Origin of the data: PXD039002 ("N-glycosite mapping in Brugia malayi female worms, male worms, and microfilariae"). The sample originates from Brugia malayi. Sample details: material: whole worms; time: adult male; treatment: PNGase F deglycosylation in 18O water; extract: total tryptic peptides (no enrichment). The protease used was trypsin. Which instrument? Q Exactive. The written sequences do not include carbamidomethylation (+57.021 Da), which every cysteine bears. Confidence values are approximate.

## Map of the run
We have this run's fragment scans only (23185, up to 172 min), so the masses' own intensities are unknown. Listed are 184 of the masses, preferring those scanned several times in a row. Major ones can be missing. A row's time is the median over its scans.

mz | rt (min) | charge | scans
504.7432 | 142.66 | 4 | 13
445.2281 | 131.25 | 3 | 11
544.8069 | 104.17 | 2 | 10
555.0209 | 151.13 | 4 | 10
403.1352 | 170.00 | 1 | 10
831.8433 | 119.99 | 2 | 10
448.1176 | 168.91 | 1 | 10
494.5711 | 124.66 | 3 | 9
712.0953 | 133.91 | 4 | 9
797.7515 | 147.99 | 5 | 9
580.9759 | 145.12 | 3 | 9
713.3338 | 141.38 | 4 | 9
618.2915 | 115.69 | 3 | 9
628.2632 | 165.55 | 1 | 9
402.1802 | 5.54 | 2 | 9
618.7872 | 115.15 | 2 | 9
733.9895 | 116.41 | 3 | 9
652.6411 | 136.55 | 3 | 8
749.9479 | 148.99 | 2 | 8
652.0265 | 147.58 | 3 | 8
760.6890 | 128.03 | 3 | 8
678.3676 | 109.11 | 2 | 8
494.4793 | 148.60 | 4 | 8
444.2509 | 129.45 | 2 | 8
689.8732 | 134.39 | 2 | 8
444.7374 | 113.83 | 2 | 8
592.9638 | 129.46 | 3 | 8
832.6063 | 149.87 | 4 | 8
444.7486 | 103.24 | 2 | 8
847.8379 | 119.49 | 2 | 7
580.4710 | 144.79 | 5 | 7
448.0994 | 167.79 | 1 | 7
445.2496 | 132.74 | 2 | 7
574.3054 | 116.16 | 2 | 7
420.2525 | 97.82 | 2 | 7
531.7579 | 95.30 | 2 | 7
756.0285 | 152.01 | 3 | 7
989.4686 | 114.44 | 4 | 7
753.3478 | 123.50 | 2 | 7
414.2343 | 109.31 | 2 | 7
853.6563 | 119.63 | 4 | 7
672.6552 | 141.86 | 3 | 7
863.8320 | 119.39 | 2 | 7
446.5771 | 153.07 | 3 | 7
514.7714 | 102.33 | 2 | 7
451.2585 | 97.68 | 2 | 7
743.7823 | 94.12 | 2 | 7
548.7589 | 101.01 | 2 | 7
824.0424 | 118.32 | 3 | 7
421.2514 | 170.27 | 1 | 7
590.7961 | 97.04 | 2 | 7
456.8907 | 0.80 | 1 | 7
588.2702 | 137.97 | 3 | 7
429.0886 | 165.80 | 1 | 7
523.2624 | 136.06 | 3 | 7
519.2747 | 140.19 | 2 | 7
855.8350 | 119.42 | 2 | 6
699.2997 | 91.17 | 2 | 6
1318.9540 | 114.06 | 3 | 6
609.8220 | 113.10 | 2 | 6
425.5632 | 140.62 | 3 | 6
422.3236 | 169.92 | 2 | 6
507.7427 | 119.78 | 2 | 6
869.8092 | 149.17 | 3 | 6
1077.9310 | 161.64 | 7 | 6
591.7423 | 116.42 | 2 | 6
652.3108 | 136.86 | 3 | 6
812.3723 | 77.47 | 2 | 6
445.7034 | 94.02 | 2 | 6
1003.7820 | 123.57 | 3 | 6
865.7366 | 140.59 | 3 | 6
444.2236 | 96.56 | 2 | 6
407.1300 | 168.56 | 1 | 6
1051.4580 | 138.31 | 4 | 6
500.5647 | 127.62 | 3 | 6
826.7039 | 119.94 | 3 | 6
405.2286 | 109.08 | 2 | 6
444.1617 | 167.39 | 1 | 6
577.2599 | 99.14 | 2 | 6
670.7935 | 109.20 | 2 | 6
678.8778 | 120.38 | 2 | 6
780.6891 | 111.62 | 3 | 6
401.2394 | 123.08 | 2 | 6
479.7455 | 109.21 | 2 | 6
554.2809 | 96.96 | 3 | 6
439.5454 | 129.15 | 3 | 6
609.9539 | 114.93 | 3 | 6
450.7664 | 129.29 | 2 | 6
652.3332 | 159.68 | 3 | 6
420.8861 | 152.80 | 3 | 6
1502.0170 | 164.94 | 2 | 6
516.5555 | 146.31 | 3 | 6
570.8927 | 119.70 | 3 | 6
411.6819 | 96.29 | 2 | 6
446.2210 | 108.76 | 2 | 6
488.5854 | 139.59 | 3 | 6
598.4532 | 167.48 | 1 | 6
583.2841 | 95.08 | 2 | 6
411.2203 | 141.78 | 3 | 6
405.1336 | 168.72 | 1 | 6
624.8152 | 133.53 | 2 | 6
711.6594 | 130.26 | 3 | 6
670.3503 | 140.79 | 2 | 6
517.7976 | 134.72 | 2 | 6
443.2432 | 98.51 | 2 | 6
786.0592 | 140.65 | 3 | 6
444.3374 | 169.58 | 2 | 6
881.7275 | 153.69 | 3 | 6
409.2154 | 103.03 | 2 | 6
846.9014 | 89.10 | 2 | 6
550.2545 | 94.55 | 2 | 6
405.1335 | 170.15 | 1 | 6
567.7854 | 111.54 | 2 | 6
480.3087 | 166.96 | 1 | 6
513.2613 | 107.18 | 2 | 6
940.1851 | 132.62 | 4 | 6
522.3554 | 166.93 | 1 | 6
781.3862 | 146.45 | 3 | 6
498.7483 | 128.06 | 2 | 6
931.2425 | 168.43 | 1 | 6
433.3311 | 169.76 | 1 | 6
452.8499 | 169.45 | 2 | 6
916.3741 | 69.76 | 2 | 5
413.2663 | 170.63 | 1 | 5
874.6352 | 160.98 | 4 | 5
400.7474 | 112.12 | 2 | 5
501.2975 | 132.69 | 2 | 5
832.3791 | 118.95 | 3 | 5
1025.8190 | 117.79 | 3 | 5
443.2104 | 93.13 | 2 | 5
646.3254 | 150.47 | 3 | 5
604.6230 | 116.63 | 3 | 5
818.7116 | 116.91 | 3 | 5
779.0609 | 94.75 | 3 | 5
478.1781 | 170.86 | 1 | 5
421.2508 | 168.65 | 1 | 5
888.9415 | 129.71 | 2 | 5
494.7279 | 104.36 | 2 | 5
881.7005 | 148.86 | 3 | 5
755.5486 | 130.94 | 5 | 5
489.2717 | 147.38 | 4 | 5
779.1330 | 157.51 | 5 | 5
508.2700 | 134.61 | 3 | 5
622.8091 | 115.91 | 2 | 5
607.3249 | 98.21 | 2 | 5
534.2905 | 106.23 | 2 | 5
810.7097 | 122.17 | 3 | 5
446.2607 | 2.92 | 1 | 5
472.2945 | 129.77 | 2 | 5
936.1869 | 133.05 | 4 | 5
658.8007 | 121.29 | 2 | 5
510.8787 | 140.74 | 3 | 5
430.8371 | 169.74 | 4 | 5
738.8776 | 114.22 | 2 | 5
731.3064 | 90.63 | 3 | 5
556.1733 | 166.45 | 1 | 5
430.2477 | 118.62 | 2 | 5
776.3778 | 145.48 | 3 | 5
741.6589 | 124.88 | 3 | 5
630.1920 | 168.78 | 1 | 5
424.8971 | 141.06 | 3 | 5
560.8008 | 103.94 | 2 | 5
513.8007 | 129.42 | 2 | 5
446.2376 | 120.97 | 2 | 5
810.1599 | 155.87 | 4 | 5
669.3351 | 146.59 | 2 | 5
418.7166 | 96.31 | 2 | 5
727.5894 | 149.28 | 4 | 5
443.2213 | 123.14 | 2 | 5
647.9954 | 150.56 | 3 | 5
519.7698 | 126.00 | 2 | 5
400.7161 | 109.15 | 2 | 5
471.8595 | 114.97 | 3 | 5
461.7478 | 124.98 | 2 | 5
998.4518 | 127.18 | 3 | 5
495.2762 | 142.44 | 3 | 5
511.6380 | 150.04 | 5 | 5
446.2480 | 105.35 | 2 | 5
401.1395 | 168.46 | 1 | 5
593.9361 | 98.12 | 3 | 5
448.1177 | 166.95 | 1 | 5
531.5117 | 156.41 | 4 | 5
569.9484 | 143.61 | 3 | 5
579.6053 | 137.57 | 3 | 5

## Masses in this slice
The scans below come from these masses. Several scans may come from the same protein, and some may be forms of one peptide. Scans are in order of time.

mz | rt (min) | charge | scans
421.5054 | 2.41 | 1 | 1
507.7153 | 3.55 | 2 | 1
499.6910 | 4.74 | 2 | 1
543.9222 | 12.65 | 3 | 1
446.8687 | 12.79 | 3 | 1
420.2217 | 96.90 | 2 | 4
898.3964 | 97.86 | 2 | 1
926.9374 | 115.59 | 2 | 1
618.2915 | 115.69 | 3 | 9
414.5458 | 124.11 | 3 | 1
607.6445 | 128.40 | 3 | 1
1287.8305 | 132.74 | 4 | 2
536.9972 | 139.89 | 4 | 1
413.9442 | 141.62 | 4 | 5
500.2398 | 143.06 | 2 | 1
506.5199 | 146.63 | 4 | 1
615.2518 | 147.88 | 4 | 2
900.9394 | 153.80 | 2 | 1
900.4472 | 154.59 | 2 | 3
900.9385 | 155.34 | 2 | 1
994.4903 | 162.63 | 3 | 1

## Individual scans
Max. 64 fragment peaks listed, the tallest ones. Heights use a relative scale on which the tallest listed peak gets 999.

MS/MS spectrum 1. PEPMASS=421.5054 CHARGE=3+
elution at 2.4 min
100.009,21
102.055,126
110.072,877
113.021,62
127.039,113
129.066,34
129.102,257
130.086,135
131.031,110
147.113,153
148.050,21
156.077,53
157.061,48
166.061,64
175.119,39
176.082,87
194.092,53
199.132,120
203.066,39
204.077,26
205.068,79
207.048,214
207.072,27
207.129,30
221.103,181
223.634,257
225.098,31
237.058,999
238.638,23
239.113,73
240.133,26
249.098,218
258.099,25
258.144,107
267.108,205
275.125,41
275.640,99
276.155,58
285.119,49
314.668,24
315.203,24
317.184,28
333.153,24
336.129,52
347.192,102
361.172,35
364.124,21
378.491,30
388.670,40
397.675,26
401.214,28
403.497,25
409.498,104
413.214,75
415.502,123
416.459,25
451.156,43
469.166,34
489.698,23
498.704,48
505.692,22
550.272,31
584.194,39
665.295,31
Shortlist:
#1 EHSDEDHHEK, high, 99%
What each peak is: 110.072: immonium H; 129.102: y1-H2O; 249.098: b2-H2O; 267.108: b2; 147.113: y1; 130.086: y1-NH3; 102.055: a1; 415.502: prec-H2O^3; 258.144: y2-H2O; 275.640: y4^2; 413.214: y3; 239.113: a2; 276.155: y2; 336.129: b3-H2O; 498.704: y8^2; 451.156: b4-H2O; 275.125: internal HH; 388.670: y6-H2O^2; 203.066: internal SD; 469.166: b4; 550.272: y4; 665.295: y5; 225.098: internal HS; 378.491: y9^3; 397.675: y6^2; 333.153: y5^2; 489.698: y8-H2O^2

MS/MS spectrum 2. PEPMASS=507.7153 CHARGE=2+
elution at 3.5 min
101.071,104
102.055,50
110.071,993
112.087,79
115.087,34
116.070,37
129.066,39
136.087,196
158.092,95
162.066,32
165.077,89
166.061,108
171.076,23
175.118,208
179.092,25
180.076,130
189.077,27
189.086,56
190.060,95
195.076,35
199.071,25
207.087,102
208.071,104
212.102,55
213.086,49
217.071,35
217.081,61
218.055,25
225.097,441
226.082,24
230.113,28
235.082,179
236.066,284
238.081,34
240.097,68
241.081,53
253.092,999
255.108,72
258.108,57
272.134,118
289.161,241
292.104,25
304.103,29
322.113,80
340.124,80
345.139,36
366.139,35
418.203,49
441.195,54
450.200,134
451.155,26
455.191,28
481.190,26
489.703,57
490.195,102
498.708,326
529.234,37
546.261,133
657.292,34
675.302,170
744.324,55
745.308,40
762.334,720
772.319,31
Shortlist:
#1 DHSEQENR, high, 99%
What each peak is: 253.092: b2; 110.071: immonium H; 762.334: y6; 225.097: a2; 498.708: prec-H2O^2; 289.161: y2; 175.118: y1; 235.082: b2-H2O; 675.302: y5; 450.200: y7^2; 546.261: y4; 272.134: y2-NH3; 101.071: immonium Q; 158.092: y1-NH3; 322.113: b3-H2O; 340.124: b3; 112.087: immonium R-NH3; 240.097: internal EQ-H2O; 217.081: internal SE; 258.108: internal EQ; 189.086: internal SE-CO; 744.324: y6-H2O; 441.195: y7-H2O^2; 102.055: immonium E; 418.203: y3; 745.308: y6-NH3; 529.234: y4-NH3; 345.139: internal SEQ; 657.292: y5-H2O; 230.113: internal EQ-CO; 451.155: b4-H2O; 199.071: internal SE-H2O; 226.082: b4-H2O^2

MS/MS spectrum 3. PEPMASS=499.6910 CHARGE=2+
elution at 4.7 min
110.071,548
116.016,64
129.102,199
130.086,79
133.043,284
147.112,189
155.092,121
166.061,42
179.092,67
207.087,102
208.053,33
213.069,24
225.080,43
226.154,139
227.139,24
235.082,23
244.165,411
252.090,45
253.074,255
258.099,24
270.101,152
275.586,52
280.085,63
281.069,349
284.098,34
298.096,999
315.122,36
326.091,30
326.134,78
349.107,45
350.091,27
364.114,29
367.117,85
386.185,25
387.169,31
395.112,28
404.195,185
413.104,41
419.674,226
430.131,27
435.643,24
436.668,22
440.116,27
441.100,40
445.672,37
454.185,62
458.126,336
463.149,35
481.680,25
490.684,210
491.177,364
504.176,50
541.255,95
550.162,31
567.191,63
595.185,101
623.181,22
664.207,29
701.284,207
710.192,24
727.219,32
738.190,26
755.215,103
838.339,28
Shortlist:
#1 CHCHCPK, high, 99%
What each peak is: 298.096: b2; 110.071: immonium H; 244.165: y2; 491.177: prec-NH3^2; 458.126: b3; 133.043: a1; 419.674: y6^2; 490.684: prec-H2O^2; 701.284: y5; 129.102: y1-H2O; 147.112: y1; 404.195: y3; 270.101: a2; 226.154: y2-H2O; 755.215: b5; 595.185: b4; 541.255: y4; 130.086: y1-NH3; 280.085: b2-H2O; 567.191: a4; 727.219: a5; 387.169: y3-NH3; 838.339: y6; 440.116: b3-H2O; 430.131: a3; 386.185: y3-H2O; 227.139: y2-NH3

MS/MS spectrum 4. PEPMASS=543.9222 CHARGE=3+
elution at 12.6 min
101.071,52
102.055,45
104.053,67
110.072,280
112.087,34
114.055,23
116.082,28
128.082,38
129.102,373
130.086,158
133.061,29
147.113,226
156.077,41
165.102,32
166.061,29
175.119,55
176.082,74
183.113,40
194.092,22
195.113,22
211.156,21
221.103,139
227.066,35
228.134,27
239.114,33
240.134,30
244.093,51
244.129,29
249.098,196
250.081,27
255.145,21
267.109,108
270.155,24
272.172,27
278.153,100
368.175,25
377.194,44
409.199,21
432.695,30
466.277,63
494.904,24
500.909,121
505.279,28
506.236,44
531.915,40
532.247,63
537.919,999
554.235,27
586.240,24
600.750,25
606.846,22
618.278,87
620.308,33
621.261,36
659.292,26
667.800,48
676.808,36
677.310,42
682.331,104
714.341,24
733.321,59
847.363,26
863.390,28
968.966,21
Shortlist:
#1 EHKEDKDQDQVMK, high, 99%
What each peak is: 537.919: prec-H2O^3; 129.102: y1-H2O; 110.072: immonium H; 147.113: y1; 249.098: b2-H2O; 130.086: y1-NH3; 500.909: y12^3; 267.109: b2; 682.331: y11^2; 278.153: y2; 618.278: y10^2; 104.053: immonium M; 733.321: b12-H2O^2; 101.071: immonium Q; 244.093: internal DQ; 667.800: b11-H2O^2; 102.055: a1; 377.194: b3-H2O; 506.236: b4-H2O; 677.310: b11^2 iso1; 676.808: b11^2; 621.261: b5-H2O; 239.114: a2; 620.308: y5; 432.695: b7-H2O^2; 244.129: internal DK; 863.390: y7; 505.279: y4; 228.134: internal QV; 554.235: b9-H2O^2

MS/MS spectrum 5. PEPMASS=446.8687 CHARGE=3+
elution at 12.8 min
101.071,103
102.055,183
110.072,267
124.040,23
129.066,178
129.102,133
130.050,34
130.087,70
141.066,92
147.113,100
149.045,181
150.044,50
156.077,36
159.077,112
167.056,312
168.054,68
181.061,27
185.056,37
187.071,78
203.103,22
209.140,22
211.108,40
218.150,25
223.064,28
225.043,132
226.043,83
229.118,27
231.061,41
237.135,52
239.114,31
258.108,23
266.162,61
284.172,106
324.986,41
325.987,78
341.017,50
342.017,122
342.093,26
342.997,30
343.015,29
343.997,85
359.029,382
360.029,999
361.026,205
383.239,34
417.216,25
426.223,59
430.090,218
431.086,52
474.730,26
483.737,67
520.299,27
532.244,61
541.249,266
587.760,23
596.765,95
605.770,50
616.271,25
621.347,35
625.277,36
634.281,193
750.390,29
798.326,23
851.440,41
Shortlist:
#1 AGEN(+0.98)DTETHVHK, high, 99%
What each peak is: 110.072: immonium H; 541.249: y9^2; 634.281: y11^2; 102.055: immonium E; 129.066: b2; 129.102: y1-H2O; 284.172: y2; 101.071: a2; 147.113: y1; 596.765: y10-H2O^2; 130.087: y1-NH3; 483.737: y8^2; 266.162: y2-H2O; 532.244: y9-H2O^2; 426.223: y7^2; 605.770: y10^2; 851.440: y7; 625.277: y11-H2O^2; 621.347: y5; 383.239: y3; 750.390: y6; 520.299: y4; 474.730: y8-H2O^2; 417.216: y7-H2O^2; 258.108: b3

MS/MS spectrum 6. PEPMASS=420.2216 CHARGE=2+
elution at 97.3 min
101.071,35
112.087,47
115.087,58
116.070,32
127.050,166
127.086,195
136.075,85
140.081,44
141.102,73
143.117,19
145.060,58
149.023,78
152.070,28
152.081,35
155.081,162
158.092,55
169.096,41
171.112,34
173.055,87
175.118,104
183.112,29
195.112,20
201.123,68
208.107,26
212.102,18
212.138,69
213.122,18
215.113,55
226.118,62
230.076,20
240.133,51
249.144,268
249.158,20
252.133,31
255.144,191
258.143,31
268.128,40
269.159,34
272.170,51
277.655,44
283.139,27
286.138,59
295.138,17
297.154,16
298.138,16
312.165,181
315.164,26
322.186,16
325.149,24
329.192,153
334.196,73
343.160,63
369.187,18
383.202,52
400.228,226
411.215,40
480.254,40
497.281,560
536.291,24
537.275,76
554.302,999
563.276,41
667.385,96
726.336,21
Shortlist:
#1 GDIGPAGPR, high, 99%
What each peak is: 554.302: y6; 497.281: y5; 249.144: y5^2; 400.228: y4; 127.086: internal GP-CO; 255.144: y2-NH3; 312.165: y3-NH3; 155.081: internal GP; 329.192: y3; 175.118: y1; 667.385: y7; 173.055: b2; 537.275: y6-NH3; 334.196: y7^2; 141.102: internal PA-CO; 343.160: b4; 226.118: internal GPA; 286.138: b3; 145.060: a2; 158.092: y1-NH3; 383.202: y4-NH3; 272.170: y2; 112.087: immonium R-NH3; 277.655: y6^2; 169.096: internal PA; 268.128: b3-H2O; 411.215: prec-H2O^2; 480.254: y5-NH3; 171.112: internal IG; 258.143: a3; 283.139: internal GPAG; 315.164: a4; 325.149: b4-H2O; 143.117: internal IG-CO

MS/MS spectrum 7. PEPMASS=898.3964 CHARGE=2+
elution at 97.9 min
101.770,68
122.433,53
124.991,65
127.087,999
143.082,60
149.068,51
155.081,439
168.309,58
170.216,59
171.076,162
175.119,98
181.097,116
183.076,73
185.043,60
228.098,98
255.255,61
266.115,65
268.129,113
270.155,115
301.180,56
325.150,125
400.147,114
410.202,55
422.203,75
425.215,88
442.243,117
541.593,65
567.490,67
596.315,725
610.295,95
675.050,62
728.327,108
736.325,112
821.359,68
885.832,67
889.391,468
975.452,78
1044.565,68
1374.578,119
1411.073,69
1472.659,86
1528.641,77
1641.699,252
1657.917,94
Shortlist:
#1 GPP(+15.99)GPP(+15.99)GGGDFTDGP(+15.99)P(+15.99)GPR, very low, 30%
What each peak is: 127.087: a2; 889.391: prec-H2O^2; 155.081: b2; 1641.699: y17; 171.076: internal P(+15.99)G; 325.150: b4; 1374.578: y14; 442.243: y4; 400.147: internal P(+15.99)GGGD; 268.129: b3; 736.325: y15^2; 228.098: internal P(+15.99)GG; 175.119: y1; 425.215: y4-NH3; 975.452: y9; 422.203: b5; 143.082: internal P(+15.99)G-CO

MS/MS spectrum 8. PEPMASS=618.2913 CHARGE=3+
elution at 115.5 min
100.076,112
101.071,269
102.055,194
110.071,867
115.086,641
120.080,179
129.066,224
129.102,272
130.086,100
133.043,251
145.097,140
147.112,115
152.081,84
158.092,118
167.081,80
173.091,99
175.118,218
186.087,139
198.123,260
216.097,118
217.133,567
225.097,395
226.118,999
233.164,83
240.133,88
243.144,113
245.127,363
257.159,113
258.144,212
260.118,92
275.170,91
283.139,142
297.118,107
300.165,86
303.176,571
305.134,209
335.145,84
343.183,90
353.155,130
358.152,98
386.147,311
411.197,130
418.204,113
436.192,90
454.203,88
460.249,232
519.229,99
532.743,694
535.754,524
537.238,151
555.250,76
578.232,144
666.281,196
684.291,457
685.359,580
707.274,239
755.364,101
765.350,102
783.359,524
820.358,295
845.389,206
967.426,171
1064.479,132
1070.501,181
Shortlist:
#1 HSQTTEVPQCPQGQQK, high, 99%
What each peak is: 110.071: immonium H; 685.359: y6; 783.359: b7; 535.754: y9^2; 684.291: b6; 225.097: b2; 386.147: internal PQC; 129.102: y1-H2O; 101.071: immonium Q; 133.043: immonium C(cam); 460.249: y4; 258.144: y2-NH3; 845.389: y7; 666.281: b6-H2O; 102.055: immonium E; 1070.501: y9; 537.238: b5-H2O; 283.139: internal PQG; 411.197: internal PQGQ; 353.155: b3; 147.112: y1; 257.159: y2-H2O; 765.350: b7-H2O; 755.364: a7; 130.086: y1-NH3; 275.170: y2; 436.192: b4-H2O; 343.183: y6^2; 454.203: b4; 335.145: b3-H2O; 555.250: b5

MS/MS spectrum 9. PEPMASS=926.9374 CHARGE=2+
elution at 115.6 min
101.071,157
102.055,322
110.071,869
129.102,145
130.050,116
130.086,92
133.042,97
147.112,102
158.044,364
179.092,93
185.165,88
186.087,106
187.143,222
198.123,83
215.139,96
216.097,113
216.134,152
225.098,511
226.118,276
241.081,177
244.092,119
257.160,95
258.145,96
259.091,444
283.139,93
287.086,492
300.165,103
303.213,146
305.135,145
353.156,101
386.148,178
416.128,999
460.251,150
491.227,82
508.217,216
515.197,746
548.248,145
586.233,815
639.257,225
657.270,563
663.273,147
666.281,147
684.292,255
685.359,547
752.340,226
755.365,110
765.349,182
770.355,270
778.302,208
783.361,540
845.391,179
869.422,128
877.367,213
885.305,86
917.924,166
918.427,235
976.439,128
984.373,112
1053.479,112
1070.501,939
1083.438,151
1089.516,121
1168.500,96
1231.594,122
Same neutral mass as scan 8, at another charge and at about the same time. The peaks in common include scan 8's b3, b6, b7, y1, y4, y6, y7 and y9.
Shortlist:
#1 HSQTTEVPQCPQGQQK, high, 99%
What each peak is: 1070.501: y9; 110.071: immonium H; 685.359: y6; 783.361: b7; 225.098: b2; 102.055: immonium E; 684.292: b6; 918.427: prec-H2O^2 iso1; 765.349: b7-H2O; 845.391: y7; 386.148: internal PQC; 917.924: prec-H2O^2; 101.071: immonium Q; 460.251: y4; 666.281: b6-H2O; 129.102: y1-H2O; 1053.479: y9-NH3; 755.365: a7; 147.112: y1; 353.156: b3; 133.042: immonium C(cam); 1168.500: b10; 258.145: y2-NH3; 257.160: y2-H2O; 283.139: internal PQG; 130.086: y1-NH3

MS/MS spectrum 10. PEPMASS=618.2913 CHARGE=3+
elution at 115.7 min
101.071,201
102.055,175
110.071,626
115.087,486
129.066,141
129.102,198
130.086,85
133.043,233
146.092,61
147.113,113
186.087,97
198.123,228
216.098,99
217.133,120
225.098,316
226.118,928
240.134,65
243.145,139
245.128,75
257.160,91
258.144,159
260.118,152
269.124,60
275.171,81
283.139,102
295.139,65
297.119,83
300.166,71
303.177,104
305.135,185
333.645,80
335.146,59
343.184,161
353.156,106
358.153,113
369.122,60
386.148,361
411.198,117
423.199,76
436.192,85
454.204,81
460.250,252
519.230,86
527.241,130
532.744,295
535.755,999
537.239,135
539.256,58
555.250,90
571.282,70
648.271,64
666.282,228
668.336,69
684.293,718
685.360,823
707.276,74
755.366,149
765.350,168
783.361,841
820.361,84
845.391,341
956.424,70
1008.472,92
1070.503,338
The same precursor as scan 8 and at about the same time. The peaks in common include that scan's y1, y2, y4, y6, y6^2, y7, y9 and y9^2.
Shortlist:
#1 HSQTTEVPQCPQGQQK, high, 99%
What each peak is: 535.755: y9^2; 226.118: internal PQ; 783.361: b7; 685.360: y6; 684.293: b6; 110.071: immonium H; 386.148: internal PQC; 845.391: y7; 1070.503: y9; 225.098: b2; 460.250: y4; 133.043: immonium C(cam); 666.282: b6-H2O; 198.123: internal PQ-CO; 101.071: immonium Q; 129.102: y1-H2O; 102.055: immonium E; 765.350: b7-H2O; 343.184: y6^2; 258.144: y2-NH3; 755.366: a7; 537.239: b5-H2O; 527.241: y9-NH3^2; 411.198: internal PQGQ; 147.113: y1; 353.156: b3; 283.139: internal PQG; 216.098: internal SQ; 186.087: internal QG; 1008.472: b9; 257.160: y2-H2O; 555.250: b5; 130.086: y1-NH3; 436.192: b4-H2O; 275.171: y2; 454.204: b4; 333.645: b6-H2O^2; 423.199: y7^2; 956.424: y8-NH3; 571.282: y5-NH3; 668.336: y6-NH3; 269.124: b5-H2O^2; 335.146: b3-H2O; 539.256: internal PQGQQ

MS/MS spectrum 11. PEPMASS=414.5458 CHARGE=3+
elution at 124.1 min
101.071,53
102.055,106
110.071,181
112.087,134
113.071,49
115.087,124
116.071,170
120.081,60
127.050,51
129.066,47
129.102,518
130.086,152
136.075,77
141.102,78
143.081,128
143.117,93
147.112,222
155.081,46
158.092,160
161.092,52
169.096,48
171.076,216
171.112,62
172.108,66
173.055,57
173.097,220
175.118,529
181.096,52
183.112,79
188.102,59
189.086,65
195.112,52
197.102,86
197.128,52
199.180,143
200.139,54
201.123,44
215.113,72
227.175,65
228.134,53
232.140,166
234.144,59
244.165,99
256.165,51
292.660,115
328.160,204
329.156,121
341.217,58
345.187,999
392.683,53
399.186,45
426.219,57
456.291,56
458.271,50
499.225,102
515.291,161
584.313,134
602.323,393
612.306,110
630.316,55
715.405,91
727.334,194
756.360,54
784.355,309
Shortlist:
#1 DGRP(+15.99)GLDGLP(+15.99)GR, medium, 75%
What each peak is: 345.187: y3; 175.118: y1; 784.355: b8; 173.097: y3^2; 171.076: internal P(+15.99)G; 328.160: y3-NH3; 727.334: b7; 232.140: y2; 515.291: y5; 158.092: y1-NH3; 584.313: a6; 112.087: immonium R-NH3; 143.081: internal P(+15.99)G-CO; 329.156: b3; 612.306: b6; 499.225: b5; 143.117: internal GL-CO; 215.113: y2-NH3; 171.112: internal GL; 173.055: b2; 630.316: y6; 756.360: a8; 392.683: b8^2; 458.271: y4; 399.186: internal P(+15.99)GLD

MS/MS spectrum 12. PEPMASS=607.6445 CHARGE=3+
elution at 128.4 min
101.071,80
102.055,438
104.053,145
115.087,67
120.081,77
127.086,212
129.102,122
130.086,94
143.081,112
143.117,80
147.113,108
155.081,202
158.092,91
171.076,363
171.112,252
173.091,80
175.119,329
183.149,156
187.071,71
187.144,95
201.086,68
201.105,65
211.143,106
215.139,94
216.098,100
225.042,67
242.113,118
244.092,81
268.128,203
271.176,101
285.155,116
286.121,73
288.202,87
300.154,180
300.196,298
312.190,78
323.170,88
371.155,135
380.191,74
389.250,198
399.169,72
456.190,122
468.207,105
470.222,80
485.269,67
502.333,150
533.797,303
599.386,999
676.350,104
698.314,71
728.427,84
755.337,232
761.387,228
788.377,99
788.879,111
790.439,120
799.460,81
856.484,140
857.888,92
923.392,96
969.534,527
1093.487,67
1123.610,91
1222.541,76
Shortlist:
#1 IGEP(+15.99)GPMGPP(+15.99)GAEPLTLR, medium, 75%
What each peak is: 599.386: y5; 969.534: y9; 102.055: immonium E; 171.076: internal P(+15.99)G; 175.119: y1; 533.797: y10^2; 300.196: y5^2; 171.112: b2; 755.337: b8; 761.387: y15^2; 127.086: internal GP-CO; 268.128: internal P(+15.99)GP; 155.081: internal GP; 389.250: y3; 300.154: b3; 183.149: internal PL-CO; 502.333: y4; 104.053: immonium M; 856.484: y8; 371.155: internal P(+15.99)GAE; 456.190: internal P(+15.99)GPMG; 242.113: internal P(+15.99)GA; 143.081: internal P(+15.99)G-CO; 211.143: internal PL; 468.207: internal PP(+15.99)GAE; 676.350: y13^2; 271.176: y2-NH3; 187.144: internal LT-CO; 215.139: internal LT; 158.092: y1-NH3; 1123.610: y11; 288.202: y2; 728.427: y6; 799.460: y7; 143.117: a2; 470.222: b5; 173.091: internal AE-CO; 312.190: internal PLT; 1222.541: b13; 286.121: internal GPM; 399.169: internal P(+15.99)GPM; 187.071: internal GE; 698.314: b7; 201.086: internal AE; 1093.487: b12; 485.269: y9^2

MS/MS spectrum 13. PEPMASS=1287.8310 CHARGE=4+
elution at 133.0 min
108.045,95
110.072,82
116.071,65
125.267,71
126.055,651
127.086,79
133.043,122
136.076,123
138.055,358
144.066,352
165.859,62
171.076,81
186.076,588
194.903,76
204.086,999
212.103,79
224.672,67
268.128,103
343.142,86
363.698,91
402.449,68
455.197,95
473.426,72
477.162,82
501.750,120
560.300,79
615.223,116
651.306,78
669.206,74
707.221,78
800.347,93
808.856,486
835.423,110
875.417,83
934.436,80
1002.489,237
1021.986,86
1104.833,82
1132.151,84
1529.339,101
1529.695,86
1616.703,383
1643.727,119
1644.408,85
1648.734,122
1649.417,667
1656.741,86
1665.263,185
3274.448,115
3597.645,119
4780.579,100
Shortlist: none found

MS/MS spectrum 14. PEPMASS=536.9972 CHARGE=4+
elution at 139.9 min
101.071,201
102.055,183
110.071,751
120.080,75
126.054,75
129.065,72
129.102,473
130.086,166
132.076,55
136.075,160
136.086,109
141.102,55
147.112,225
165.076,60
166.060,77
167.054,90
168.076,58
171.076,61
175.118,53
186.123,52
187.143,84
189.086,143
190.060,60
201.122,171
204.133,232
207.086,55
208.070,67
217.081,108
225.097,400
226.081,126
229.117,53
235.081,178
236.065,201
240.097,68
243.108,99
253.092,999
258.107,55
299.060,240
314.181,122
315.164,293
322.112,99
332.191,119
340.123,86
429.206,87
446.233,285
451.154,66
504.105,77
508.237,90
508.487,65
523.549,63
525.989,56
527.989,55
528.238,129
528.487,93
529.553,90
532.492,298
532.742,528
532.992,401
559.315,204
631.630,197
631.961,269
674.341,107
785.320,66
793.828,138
Shortlist:
#1 DHSEQENRKN(+0.98)ETDINQGK picked at isotope +2, low, 45%
#2 DHSEQEN(+0.98)RKNETDINQGK picked at isotope +2, very low, 35%
#3 DHSEQ(+0.98)ENRKNETDINQGK picked at isotope +2, very low, 10%
What each peak is (best match): 253.092: b2; 110.071: immonium H; 129.102: y1-H2O; 225.097: a2; 315.164: y3-NH3; 446.233: y4; 204.133: y2; 147.112: y1; 559.315: y5; 101.071: immonium Q; 102.055: immonium E; 235.081: b2-H2O; 201.122: internal DI-CO; 130.086: y1-NH3; 189.086: internal SE-CO; 226.081: b4-H2O^2; 314.181: y3-H2O; 332.191: y3; 217.081: internal SE; 674.341: y6; 322.112: b3-H2O; 243.108: internal NQ; 429.206: y4-NH3; 340.123: b3; 240.097: internal EQ-H2O; 451.154: b4-H2O; 258.107: internal EQ; 229.117: internal DI; 186.123: y2-H2O

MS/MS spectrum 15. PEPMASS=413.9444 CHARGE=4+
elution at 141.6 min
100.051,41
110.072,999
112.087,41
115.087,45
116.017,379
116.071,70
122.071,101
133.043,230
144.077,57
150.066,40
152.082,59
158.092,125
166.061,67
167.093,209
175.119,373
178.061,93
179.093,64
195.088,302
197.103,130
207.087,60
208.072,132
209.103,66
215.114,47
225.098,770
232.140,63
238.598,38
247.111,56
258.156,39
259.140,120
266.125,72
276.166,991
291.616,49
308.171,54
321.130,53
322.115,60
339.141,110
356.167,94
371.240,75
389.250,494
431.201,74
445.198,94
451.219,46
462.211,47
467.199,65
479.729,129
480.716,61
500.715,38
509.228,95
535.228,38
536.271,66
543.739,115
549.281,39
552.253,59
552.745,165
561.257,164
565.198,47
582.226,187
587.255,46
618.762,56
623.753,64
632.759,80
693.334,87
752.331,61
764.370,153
Shortlist:
#1 SHNQDLGHAGSCLTR, high, 99%
What each peak is: 110.072: immonium H; 276.166: y2; 225.098: b2; 389.250: y3; 175.119: y1; 195.088: internal GH; 133.043: immonium C(cam); 167.093: internal GH-CO; 582.226: b5; 552.745: b11^2; 764.370: y7; 197.103: a2; 479.729: y9^2; 158.092: y1-NH3; 259.140: y2-NH3; 543.739: b11-H2O^2; 339.141: b3; 509.228: b10^2; 445.198: b8^2; 693.334: y6; 632.759: b12^2; 371.240: y3-H2O; 266.125: internal GHA; 209.103: internal HA; 536.271: y10^2; 467.199: b4; 623.753: b12-H2O^2; 752.331: b7; 480.716: b9^2; 207.087: b2-H2O; 322.115: b3-NH3; 308.171: internal LGH; 321.130: b3-H2O; 291.616: b5^2; 565.198: b5-NH3; 451.219: y8^2; 112.087: immonium R-NH3; 258.156: y2-H2O; 549.281: y4; 500.715: b10-NH3^2

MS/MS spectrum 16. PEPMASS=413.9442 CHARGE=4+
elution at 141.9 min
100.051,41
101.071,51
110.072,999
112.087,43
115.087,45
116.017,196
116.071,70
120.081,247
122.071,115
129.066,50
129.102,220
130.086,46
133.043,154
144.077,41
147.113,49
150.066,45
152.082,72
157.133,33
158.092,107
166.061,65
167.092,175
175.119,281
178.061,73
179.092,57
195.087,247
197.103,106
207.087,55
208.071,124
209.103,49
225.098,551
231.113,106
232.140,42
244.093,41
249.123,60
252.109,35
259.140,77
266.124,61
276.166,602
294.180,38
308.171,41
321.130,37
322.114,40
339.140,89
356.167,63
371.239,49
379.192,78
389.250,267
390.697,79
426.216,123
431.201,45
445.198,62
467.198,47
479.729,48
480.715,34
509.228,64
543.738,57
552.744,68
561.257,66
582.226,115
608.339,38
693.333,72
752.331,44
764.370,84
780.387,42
Same precursor as scan 15 and at about the same time. The peaks in common include scan 15's b10^2, b11^2, y1, y2, y3, y6, y7 and y9^2.
Shortlist:
#1 SHNQDLGHAGSCLTR, high, 99%
What each peak is: 110.072: immonium H; 276.166: y2; 225.098: b2; 175.119: y1; 389.250: y3; 195.087: internal GH; 167.092: internal GH-CO; 133.043: immonium C(cam); 582.226: b5; 158.092: y1-NH3; 197.103: a2; 339.140: b3; 764.370: y7; 259.140: y2-NH3; 693.333: y6; 552.744: b11^2; 509.228: b10^2; 445.198: b8^2; 266.124: internal GHA; 543.738: b11-H2O^2; 207.087: b2-H2O; 101.071: immonium Q; 129.066: internal AG; 209.103: internal HA; 371.239: y3-H2O; 479.729: y9^2; 467.198: b4; 752.331: b7; 112.087: immonium R-NH3; 244.093: internal QD; 308.171: internal LGH; 322.114: b3-NH3; 321.130: b3-H2O; 252.109: internal HN; 480.715: b9^2

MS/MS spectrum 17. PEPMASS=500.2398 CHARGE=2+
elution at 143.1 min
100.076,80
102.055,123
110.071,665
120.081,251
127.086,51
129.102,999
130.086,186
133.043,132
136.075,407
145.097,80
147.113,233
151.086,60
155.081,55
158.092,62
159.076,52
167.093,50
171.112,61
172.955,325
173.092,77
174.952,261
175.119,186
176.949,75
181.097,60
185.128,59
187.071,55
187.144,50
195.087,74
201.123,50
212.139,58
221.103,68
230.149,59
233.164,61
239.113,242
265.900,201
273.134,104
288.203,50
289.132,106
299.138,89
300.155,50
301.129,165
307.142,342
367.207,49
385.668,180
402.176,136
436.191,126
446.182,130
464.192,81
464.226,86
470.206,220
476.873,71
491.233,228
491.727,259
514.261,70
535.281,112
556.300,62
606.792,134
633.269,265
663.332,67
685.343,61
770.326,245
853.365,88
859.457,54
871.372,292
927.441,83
Shortlist:
#1 KTHYYCK, high, 99%
What each peak is: 129.102: y1-H2O; 110.071: immonium H; 136.075: immonium Y; 307.142: y2; 871.372: y6; 633.269: y4; 491.727: prec-NH3^2; 770.326: y5; 239.113: internal TH; 147.113: y1; 491.233: prec-H2O^2; 470.206: y3; 130.086: y1-NH3; 385.668: y5^2; 301.129: internal HY; 402.176: internal THY; 133.043: immonium C(cam); 436.191: y6^2; 289.132: y2-H2O; 273.134: internal HY-CO; 853.365: b6; 464.192: internal HYY; 221.103: internal TH-H2O; 230.149: b2; 212.139: b2-H2O; 367.207: b3

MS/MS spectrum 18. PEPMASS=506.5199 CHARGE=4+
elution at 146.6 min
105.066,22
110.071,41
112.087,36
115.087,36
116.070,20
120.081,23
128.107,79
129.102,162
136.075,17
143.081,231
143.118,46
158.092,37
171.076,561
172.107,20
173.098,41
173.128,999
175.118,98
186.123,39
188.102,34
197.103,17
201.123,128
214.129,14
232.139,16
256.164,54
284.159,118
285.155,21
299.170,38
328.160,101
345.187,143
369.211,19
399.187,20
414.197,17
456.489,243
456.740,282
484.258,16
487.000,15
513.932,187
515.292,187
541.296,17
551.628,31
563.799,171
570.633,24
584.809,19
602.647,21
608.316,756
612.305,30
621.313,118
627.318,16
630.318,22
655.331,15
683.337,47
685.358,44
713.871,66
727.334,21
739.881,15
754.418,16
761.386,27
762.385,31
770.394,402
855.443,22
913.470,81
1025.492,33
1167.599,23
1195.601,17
Shortlist:
#1 SIP(+15.99)GLP(+15.99)GKDGRP(+15.99)GLDGLP(+15.99)GR, medium, 75%
What each peak is: 173.128: a2; 608.316: y18^3; 171.076: internal P(+15.99)G; 770.394: y15^2; 456.740: y18^4 iso1; 456.489: y18^4; 143.081: internal P(+15.99)G-CO; 513.932: y15^3; 515.292: y5; 563.799: y11^2; 345.187: y3; 201.123: b2; 284.159: internal IP(+15.99)G; 621.313: y12^2; 328.160: y3-NH3; 175.118: y1; 913.470: y9; 713.871: y14^2; 685.358: y13^2; 173.098: y3^2; 186.123: internal GK; 299.170: internal P(+15.99)GK; 158.092: y1-NH3; 112.087: immonium R-NH3; 551.628: y16^3; 612.305: y6-H2O; 761.386: y15-H2O^2; 570.633: y17^3; 630.318: y6; 855.443: y17^2; 399.187: internal P(+15.99)GLD; 414.197: internal P(+15.99)GKD; 232.139: y2; 627.318: internal P(+15.99)GKDGR; 214.129: y2-H2O

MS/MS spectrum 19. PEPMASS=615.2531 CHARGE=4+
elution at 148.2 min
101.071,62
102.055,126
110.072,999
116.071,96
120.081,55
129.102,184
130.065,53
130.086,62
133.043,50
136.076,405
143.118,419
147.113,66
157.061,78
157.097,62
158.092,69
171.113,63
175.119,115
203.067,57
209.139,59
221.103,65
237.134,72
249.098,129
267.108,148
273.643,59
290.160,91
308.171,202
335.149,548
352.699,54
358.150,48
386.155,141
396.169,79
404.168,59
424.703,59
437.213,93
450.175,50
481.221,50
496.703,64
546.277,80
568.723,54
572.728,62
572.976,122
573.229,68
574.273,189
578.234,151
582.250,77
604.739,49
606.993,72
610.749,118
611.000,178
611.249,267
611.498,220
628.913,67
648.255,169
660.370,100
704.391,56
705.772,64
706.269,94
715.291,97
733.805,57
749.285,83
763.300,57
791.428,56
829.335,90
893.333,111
Shortlist:
#1 GIHEHVGNN(+0.98)SDSSEYNHQDCR picked at isotope +2, low, 45%
#2 GIHEHVGN(+0.98)NSDSSEYNHQDCR picked at isotope +2, low, 40%
What each peak is (best match): 110.072: immonium H; 335.149: y2; 143.118: a2; 136.076: immonium Y; 308.171: b3; 574.273: b5; 129.102: internal VG-CO; 648.255: y10^2; 578.234: y4; 267.108: internal HE; 386.155: internal HEH-H2O; 249.098: internal HE-H2O; 102.055: immonium E; 175.119: y1; 715.291: y5; 706.269: y11^2 iso1; 437.213: b4; 290.160: b3-H2O; 829.335: y6; 749.285: y12^2; 546.277: a5; 237.134: internal HV; 158.092: y1-NH3; 705.772: y11^2; 496.703: y7^2; 171.113: b2; 157.097: internal VG; 101.071: immonium Q; 209.139: internal HV-CO; 404.168: internal HEH; 203.067: internal N(+0.98)S; 450.175: y3; 133.043: immonium C(cam); 604.739: y9^2; 358.150: y5^2

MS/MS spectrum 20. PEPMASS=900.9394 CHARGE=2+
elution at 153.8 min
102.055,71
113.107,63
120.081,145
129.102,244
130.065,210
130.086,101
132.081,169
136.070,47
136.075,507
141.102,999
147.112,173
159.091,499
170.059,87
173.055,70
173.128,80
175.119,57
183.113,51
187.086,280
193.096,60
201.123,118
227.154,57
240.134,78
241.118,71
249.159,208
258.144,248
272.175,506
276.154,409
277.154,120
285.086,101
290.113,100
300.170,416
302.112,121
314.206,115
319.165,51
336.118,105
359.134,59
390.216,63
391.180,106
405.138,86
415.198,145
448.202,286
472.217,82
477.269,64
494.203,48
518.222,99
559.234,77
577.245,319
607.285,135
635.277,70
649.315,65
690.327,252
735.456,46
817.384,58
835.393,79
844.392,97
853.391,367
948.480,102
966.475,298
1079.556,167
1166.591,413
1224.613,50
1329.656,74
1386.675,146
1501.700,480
Shortlist:
#1 LWDGYSLLYIEGN(+0.98)EK, high, 99%
What each peak is: 136.075: immonium Y; 272.175: a2; 159.091: immonium W; 1501.700: y13; 300.170: b2; 1166.591: y10; 276.154: y2; 853.391: y7; 577.245: y5; 966.475: y8; 448.202: y4; 690.327: y6; 258.144: y2-H2O; 129.102: y1-H2O; 249.159: internal LY-CO; 147.112: y1; 1079.556: y9; 1386.675: y12; 415.198: b3; 607.285: a5; 302.112: internal WD; 277.154: internal LY; 201.123: internal SL; 314.206: internal SLL; 391.180: y3; 336.118: internal DGY; 948.480: b8; 130.086: y1-NH3; 844.392: y14^2; 472.217: b4; 173.128: internal SL-CO; 835.393: b7; 559.234: y5-H2O; 1329.656: y11; 102.055: immonium E; 173.055: internal DG; 635.277: b5; 477.269: internal YSLL; 359.134: internal WDG; 817.384: b7-H2O; 183.113: internal SL-H2O

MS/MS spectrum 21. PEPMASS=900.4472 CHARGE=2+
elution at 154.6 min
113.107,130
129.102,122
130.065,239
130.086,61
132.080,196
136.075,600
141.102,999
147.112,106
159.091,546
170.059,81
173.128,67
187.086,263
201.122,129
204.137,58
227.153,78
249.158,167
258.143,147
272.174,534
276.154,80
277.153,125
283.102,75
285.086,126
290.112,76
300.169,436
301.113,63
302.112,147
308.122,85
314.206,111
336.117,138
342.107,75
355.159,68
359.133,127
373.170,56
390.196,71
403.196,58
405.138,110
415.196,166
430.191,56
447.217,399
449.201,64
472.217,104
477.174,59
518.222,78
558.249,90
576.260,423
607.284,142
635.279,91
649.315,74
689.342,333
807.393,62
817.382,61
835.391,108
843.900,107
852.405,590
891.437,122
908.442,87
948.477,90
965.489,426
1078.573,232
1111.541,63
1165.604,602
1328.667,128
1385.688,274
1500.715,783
Against scan 20, this peptide measures about 0.98 Da lighter. Recurring here: that scan's b2, b3, b4, b5, b7, b8, y1 and y2. Shifted by that mass: that scan's y3 to 390.196, y4 to 447.217, y5 to 576.260, y6 to 689.342, y7 to 852.405.
Shortlist:
#1 LWDGYSLLYIEGNEK, high, 99%
What each peak is: 1500.715: y13; 1165.604: y10; 136.075: immonium Y; 852.405: y7; 159.091: immonium W; 272.174: a2; 300.169: b2; 965.489: y8; 576.260: y5; 447.217: y4; 689.342: y6; 1385.688: y12; 1078.573: y9; 249.158: internal LY-CO; 415.196: b3; 302.112: internal WD; 258.143: y2-H2O; 607.284: a5; 336.117: internal DGY; 201.122: internal SL; 1328.667: y11; 359.133: internal WDG; 277.153: internal LY; 891.437: prec-H2O^2; 129.102: y1-H2O; 314.206: internal SLL; 835.391: b7; 843.900: y14^2; 147.112: y1; 472.217: b4; 635.279: b5; 558.249: y5-H2O; 948.477: b8; 308.122: internal GYS; 276.154: y2; 290.112: internal GYS-H2O; 283.102: internal EGN-H2O; 390.196: y3; 173.128: internal SL-CO; 1111.541: b9; 301.113: internal EGN; 130.086: y1-NH3; 817.382: b7-H2O; 373.170: y3-NH3; 430.191: y4-NH3

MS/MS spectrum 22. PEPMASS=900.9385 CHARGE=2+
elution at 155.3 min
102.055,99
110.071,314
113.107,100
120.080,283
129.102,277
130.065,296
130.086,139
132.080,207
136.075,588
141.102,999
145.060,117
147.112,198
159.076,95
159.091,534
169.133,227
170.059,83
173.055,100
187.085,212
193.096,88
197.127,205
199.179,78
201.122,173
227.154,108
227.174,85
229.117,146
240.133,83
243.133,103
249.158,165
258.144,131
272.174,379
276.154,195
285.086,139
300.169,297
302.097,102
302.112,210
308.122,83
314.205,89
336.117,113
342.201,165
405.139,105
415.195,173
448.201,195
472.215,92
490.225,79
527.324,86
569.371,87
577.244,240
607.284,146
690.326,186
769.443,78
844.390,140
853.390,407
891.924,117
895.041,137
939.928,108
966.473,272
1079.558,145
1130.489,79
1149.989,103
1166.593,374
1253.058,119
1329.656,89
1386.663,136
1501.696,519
The same precursor as scan 20, but 2 min later. Recurring here: scan 20's y7, y8, y9, y10, y11, y12, y13 and y14^2.
Shortlist:
#1 LWDGYSLLYIEGN(+0.98)EK, high, 98%
What each peak is: 136.075: immonium Y; 159.091: immonium W; 1501.696: y13; 853.390: y7; 272.174: a2; 1166.593: y10; 300.169: b2; 129.102: y1-H2O; 966.473: y8; 577.244: y5; 302.112: internal WD; 147.112: y1; 276.154: y2; 448.201: y4; 690.326: y6; 415.195: b3; 201.122: internal SL; 1079.558: y9; 844.390: y14^2; 130.086: y1-NH3; 1386.663: y12; 258.144: y2-H2O; 891.924: prec-H2O^2; 145.060: internal DG-CO; 336.117: internal DGY; 243.133: internal IE; 302.097: internal EGN(+0.98); 173.055: internal DG; 102.055: immonium E; 472.215: b4; 1329.656: y11; 314.205: internal SLL; 227.174: internal LL; 308.122: internal GYS; 199.179: internal LL-CO

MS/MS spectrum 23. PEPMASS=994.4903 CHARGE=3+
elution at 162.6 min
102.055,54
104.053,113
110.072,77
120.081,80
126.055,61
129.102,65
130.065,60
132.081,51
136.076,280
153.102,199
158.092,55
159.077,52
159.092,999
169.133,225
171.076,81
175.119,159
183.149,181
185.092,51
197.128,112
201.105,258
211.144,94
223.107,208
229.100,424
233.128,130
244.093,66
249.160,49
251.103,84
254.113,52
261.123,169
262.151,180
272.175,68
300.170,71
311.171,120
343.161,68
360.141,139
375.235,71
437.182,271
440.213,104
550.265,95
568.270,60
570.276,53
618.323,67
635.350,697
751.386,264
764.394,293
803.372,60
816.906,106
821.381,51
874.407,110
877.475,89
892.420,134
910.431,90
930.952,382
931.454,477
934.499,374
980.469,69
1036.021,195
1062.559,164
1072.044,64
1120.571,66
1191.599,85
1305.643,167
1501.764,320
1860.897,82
Shortlist:
#1 SYWLSTTAPIPMMPVNEQGIEPYISR picked at isotope +1, high, 99%
What each peak is: 159.092: immonium W; 635.350: y5; 931.454: y16^2 iso1; 229.100: internal PM; 930.952: y16^2; 934.499: y8; 1501.764: y13; 764.394: y6; 136.076: immonium Y; 437.182: b3; 751.386: y13^2; 201.105: internal PM-CO; 169.133: internal PV-CO; 223.107: a2; 1036.021: y18^2; 183.149: internal PI-CO; 262.151: y2; 261.123: internal PY; 1305.643: y11; 1062.559: y9; 175.119: y1; 360.141: internal PMM; 892.420: b8-H2O; 233.128: internal PY-CO; 311.171: internal PVN; 104.053: immonium M; 197.128: internal PV; 816.906: y14^2; 440.213: internal PVNE; 550.265: b4; 211.144: internal PI; 910.431: b8; 877.475: y7; 1191.599: y10; 251.103: b2; 1860.897: y16; 375.235: y3; 300.170: internal WL; 343.161: internal VNE; 272.175: internal WL-CO; 618.323: y5-NH3; 244.093: internal NE; 1120.571: b10; 568.270: internal PVNEQ; 158.092: y1-NH3; 102.055: immonium E; 570.276: internal PIPMM; 821.381: b7-H2O

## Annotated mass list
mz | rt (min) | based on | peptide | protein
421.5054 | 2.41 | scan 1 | EHSDEDHHEK | Bma-nlp-16
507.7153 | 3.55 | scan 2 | DHSEQENR | Bma-nlp-16
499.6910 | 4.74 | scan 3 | CHCHCPK | Bma-nlp-16
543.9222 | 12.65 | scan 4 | EHKEDKDQDQVMK | Bma-nlp-16
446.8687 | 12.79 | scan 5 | AGEN(+0.98)DTETHVHK | Bma-nlp-16
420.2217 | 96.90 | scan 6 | GDIGPAGPR | Bma-let-2
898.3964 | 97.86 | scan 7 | GPP(+15.99)GPP(+15.99)GGGDFTDGP(+15.99)P(+15.99)GPR (only a guess) | Bma-let-2, if the peptide is right
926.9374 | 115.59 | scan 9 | HSQTTEVPQCPQGQQK | Bma-let-2
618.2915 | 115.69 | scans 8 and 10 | HSQTTEVPQCPQGQQK | Bma-let-2
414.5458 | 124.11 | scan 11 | DGRP(+15.99)GLDGLP(+15.99)GR (uncertain) | Bma-let-2, if the peptide is right
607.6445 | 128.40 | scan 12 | IGEP(+15.99)GPMGPP(+15.99)GAEPLTLR (uncertain) | Bma-let-2, if the peptide is right
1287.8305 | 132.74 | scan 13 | unknown | -
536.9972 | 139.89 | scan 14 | DHSEQENRKN(+0.98)ETDINQGK picked at isotope +2 (uncertain) | Bma-nlp-16
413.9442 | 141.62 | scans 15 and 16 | SHNQDLGHAGSCLTR | Bma-let-2
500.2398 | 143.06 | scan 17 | KTHYYCK | Bma-nlp-16
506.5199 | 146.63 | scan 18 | SIP(+15.99)GLP(+15.99)GKDGRP(+15.99)GLDGLP(+15.99)GR (uncertain) | Bma-let-2, if the peptide is right
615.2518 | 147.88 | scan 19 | GIHEHVGNN(+0.98)SDSSEYNHQDCR picked at isotope +2 (uncertain) | Bma-nlp-16
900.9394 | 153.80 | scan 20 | LWDGYSLLYIEGN(+0.98)EK | Bma-let-2
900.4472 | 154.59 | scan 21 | LWDGYSLLYIEGNEK | Bma-let-2
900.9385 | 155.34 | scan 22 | LWDGYSLLYIEGN(+0.98)EK | Bma-let-2
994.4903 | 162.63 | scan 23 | SYWLSTTAPIPMMPVNEQGIEPYISR picked at isotope +1 | Bma-let-2

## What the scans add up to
- Scans 1, 2, 3, 4, 5, 14, 17 and 19: 8 peptides of BMA-NLP-16, isoform b (Bma-nlp-16, A0A1P6CHE5). These scans cover residues 32-49, 81-97, 117-156 and 215-227 of its 230 residues.
- Scans 6, 8, 9, 10, 15, 16, 20, 21, 22 and 23: 5 peptides of BMA-LET-2 (Bma-let-2, A0A4E9F237). These scans cover residues 198-206, 1539-1584 and 1608-1633 of its 1765 residues. Scans 7, 11, 12 and 18 may belong here too.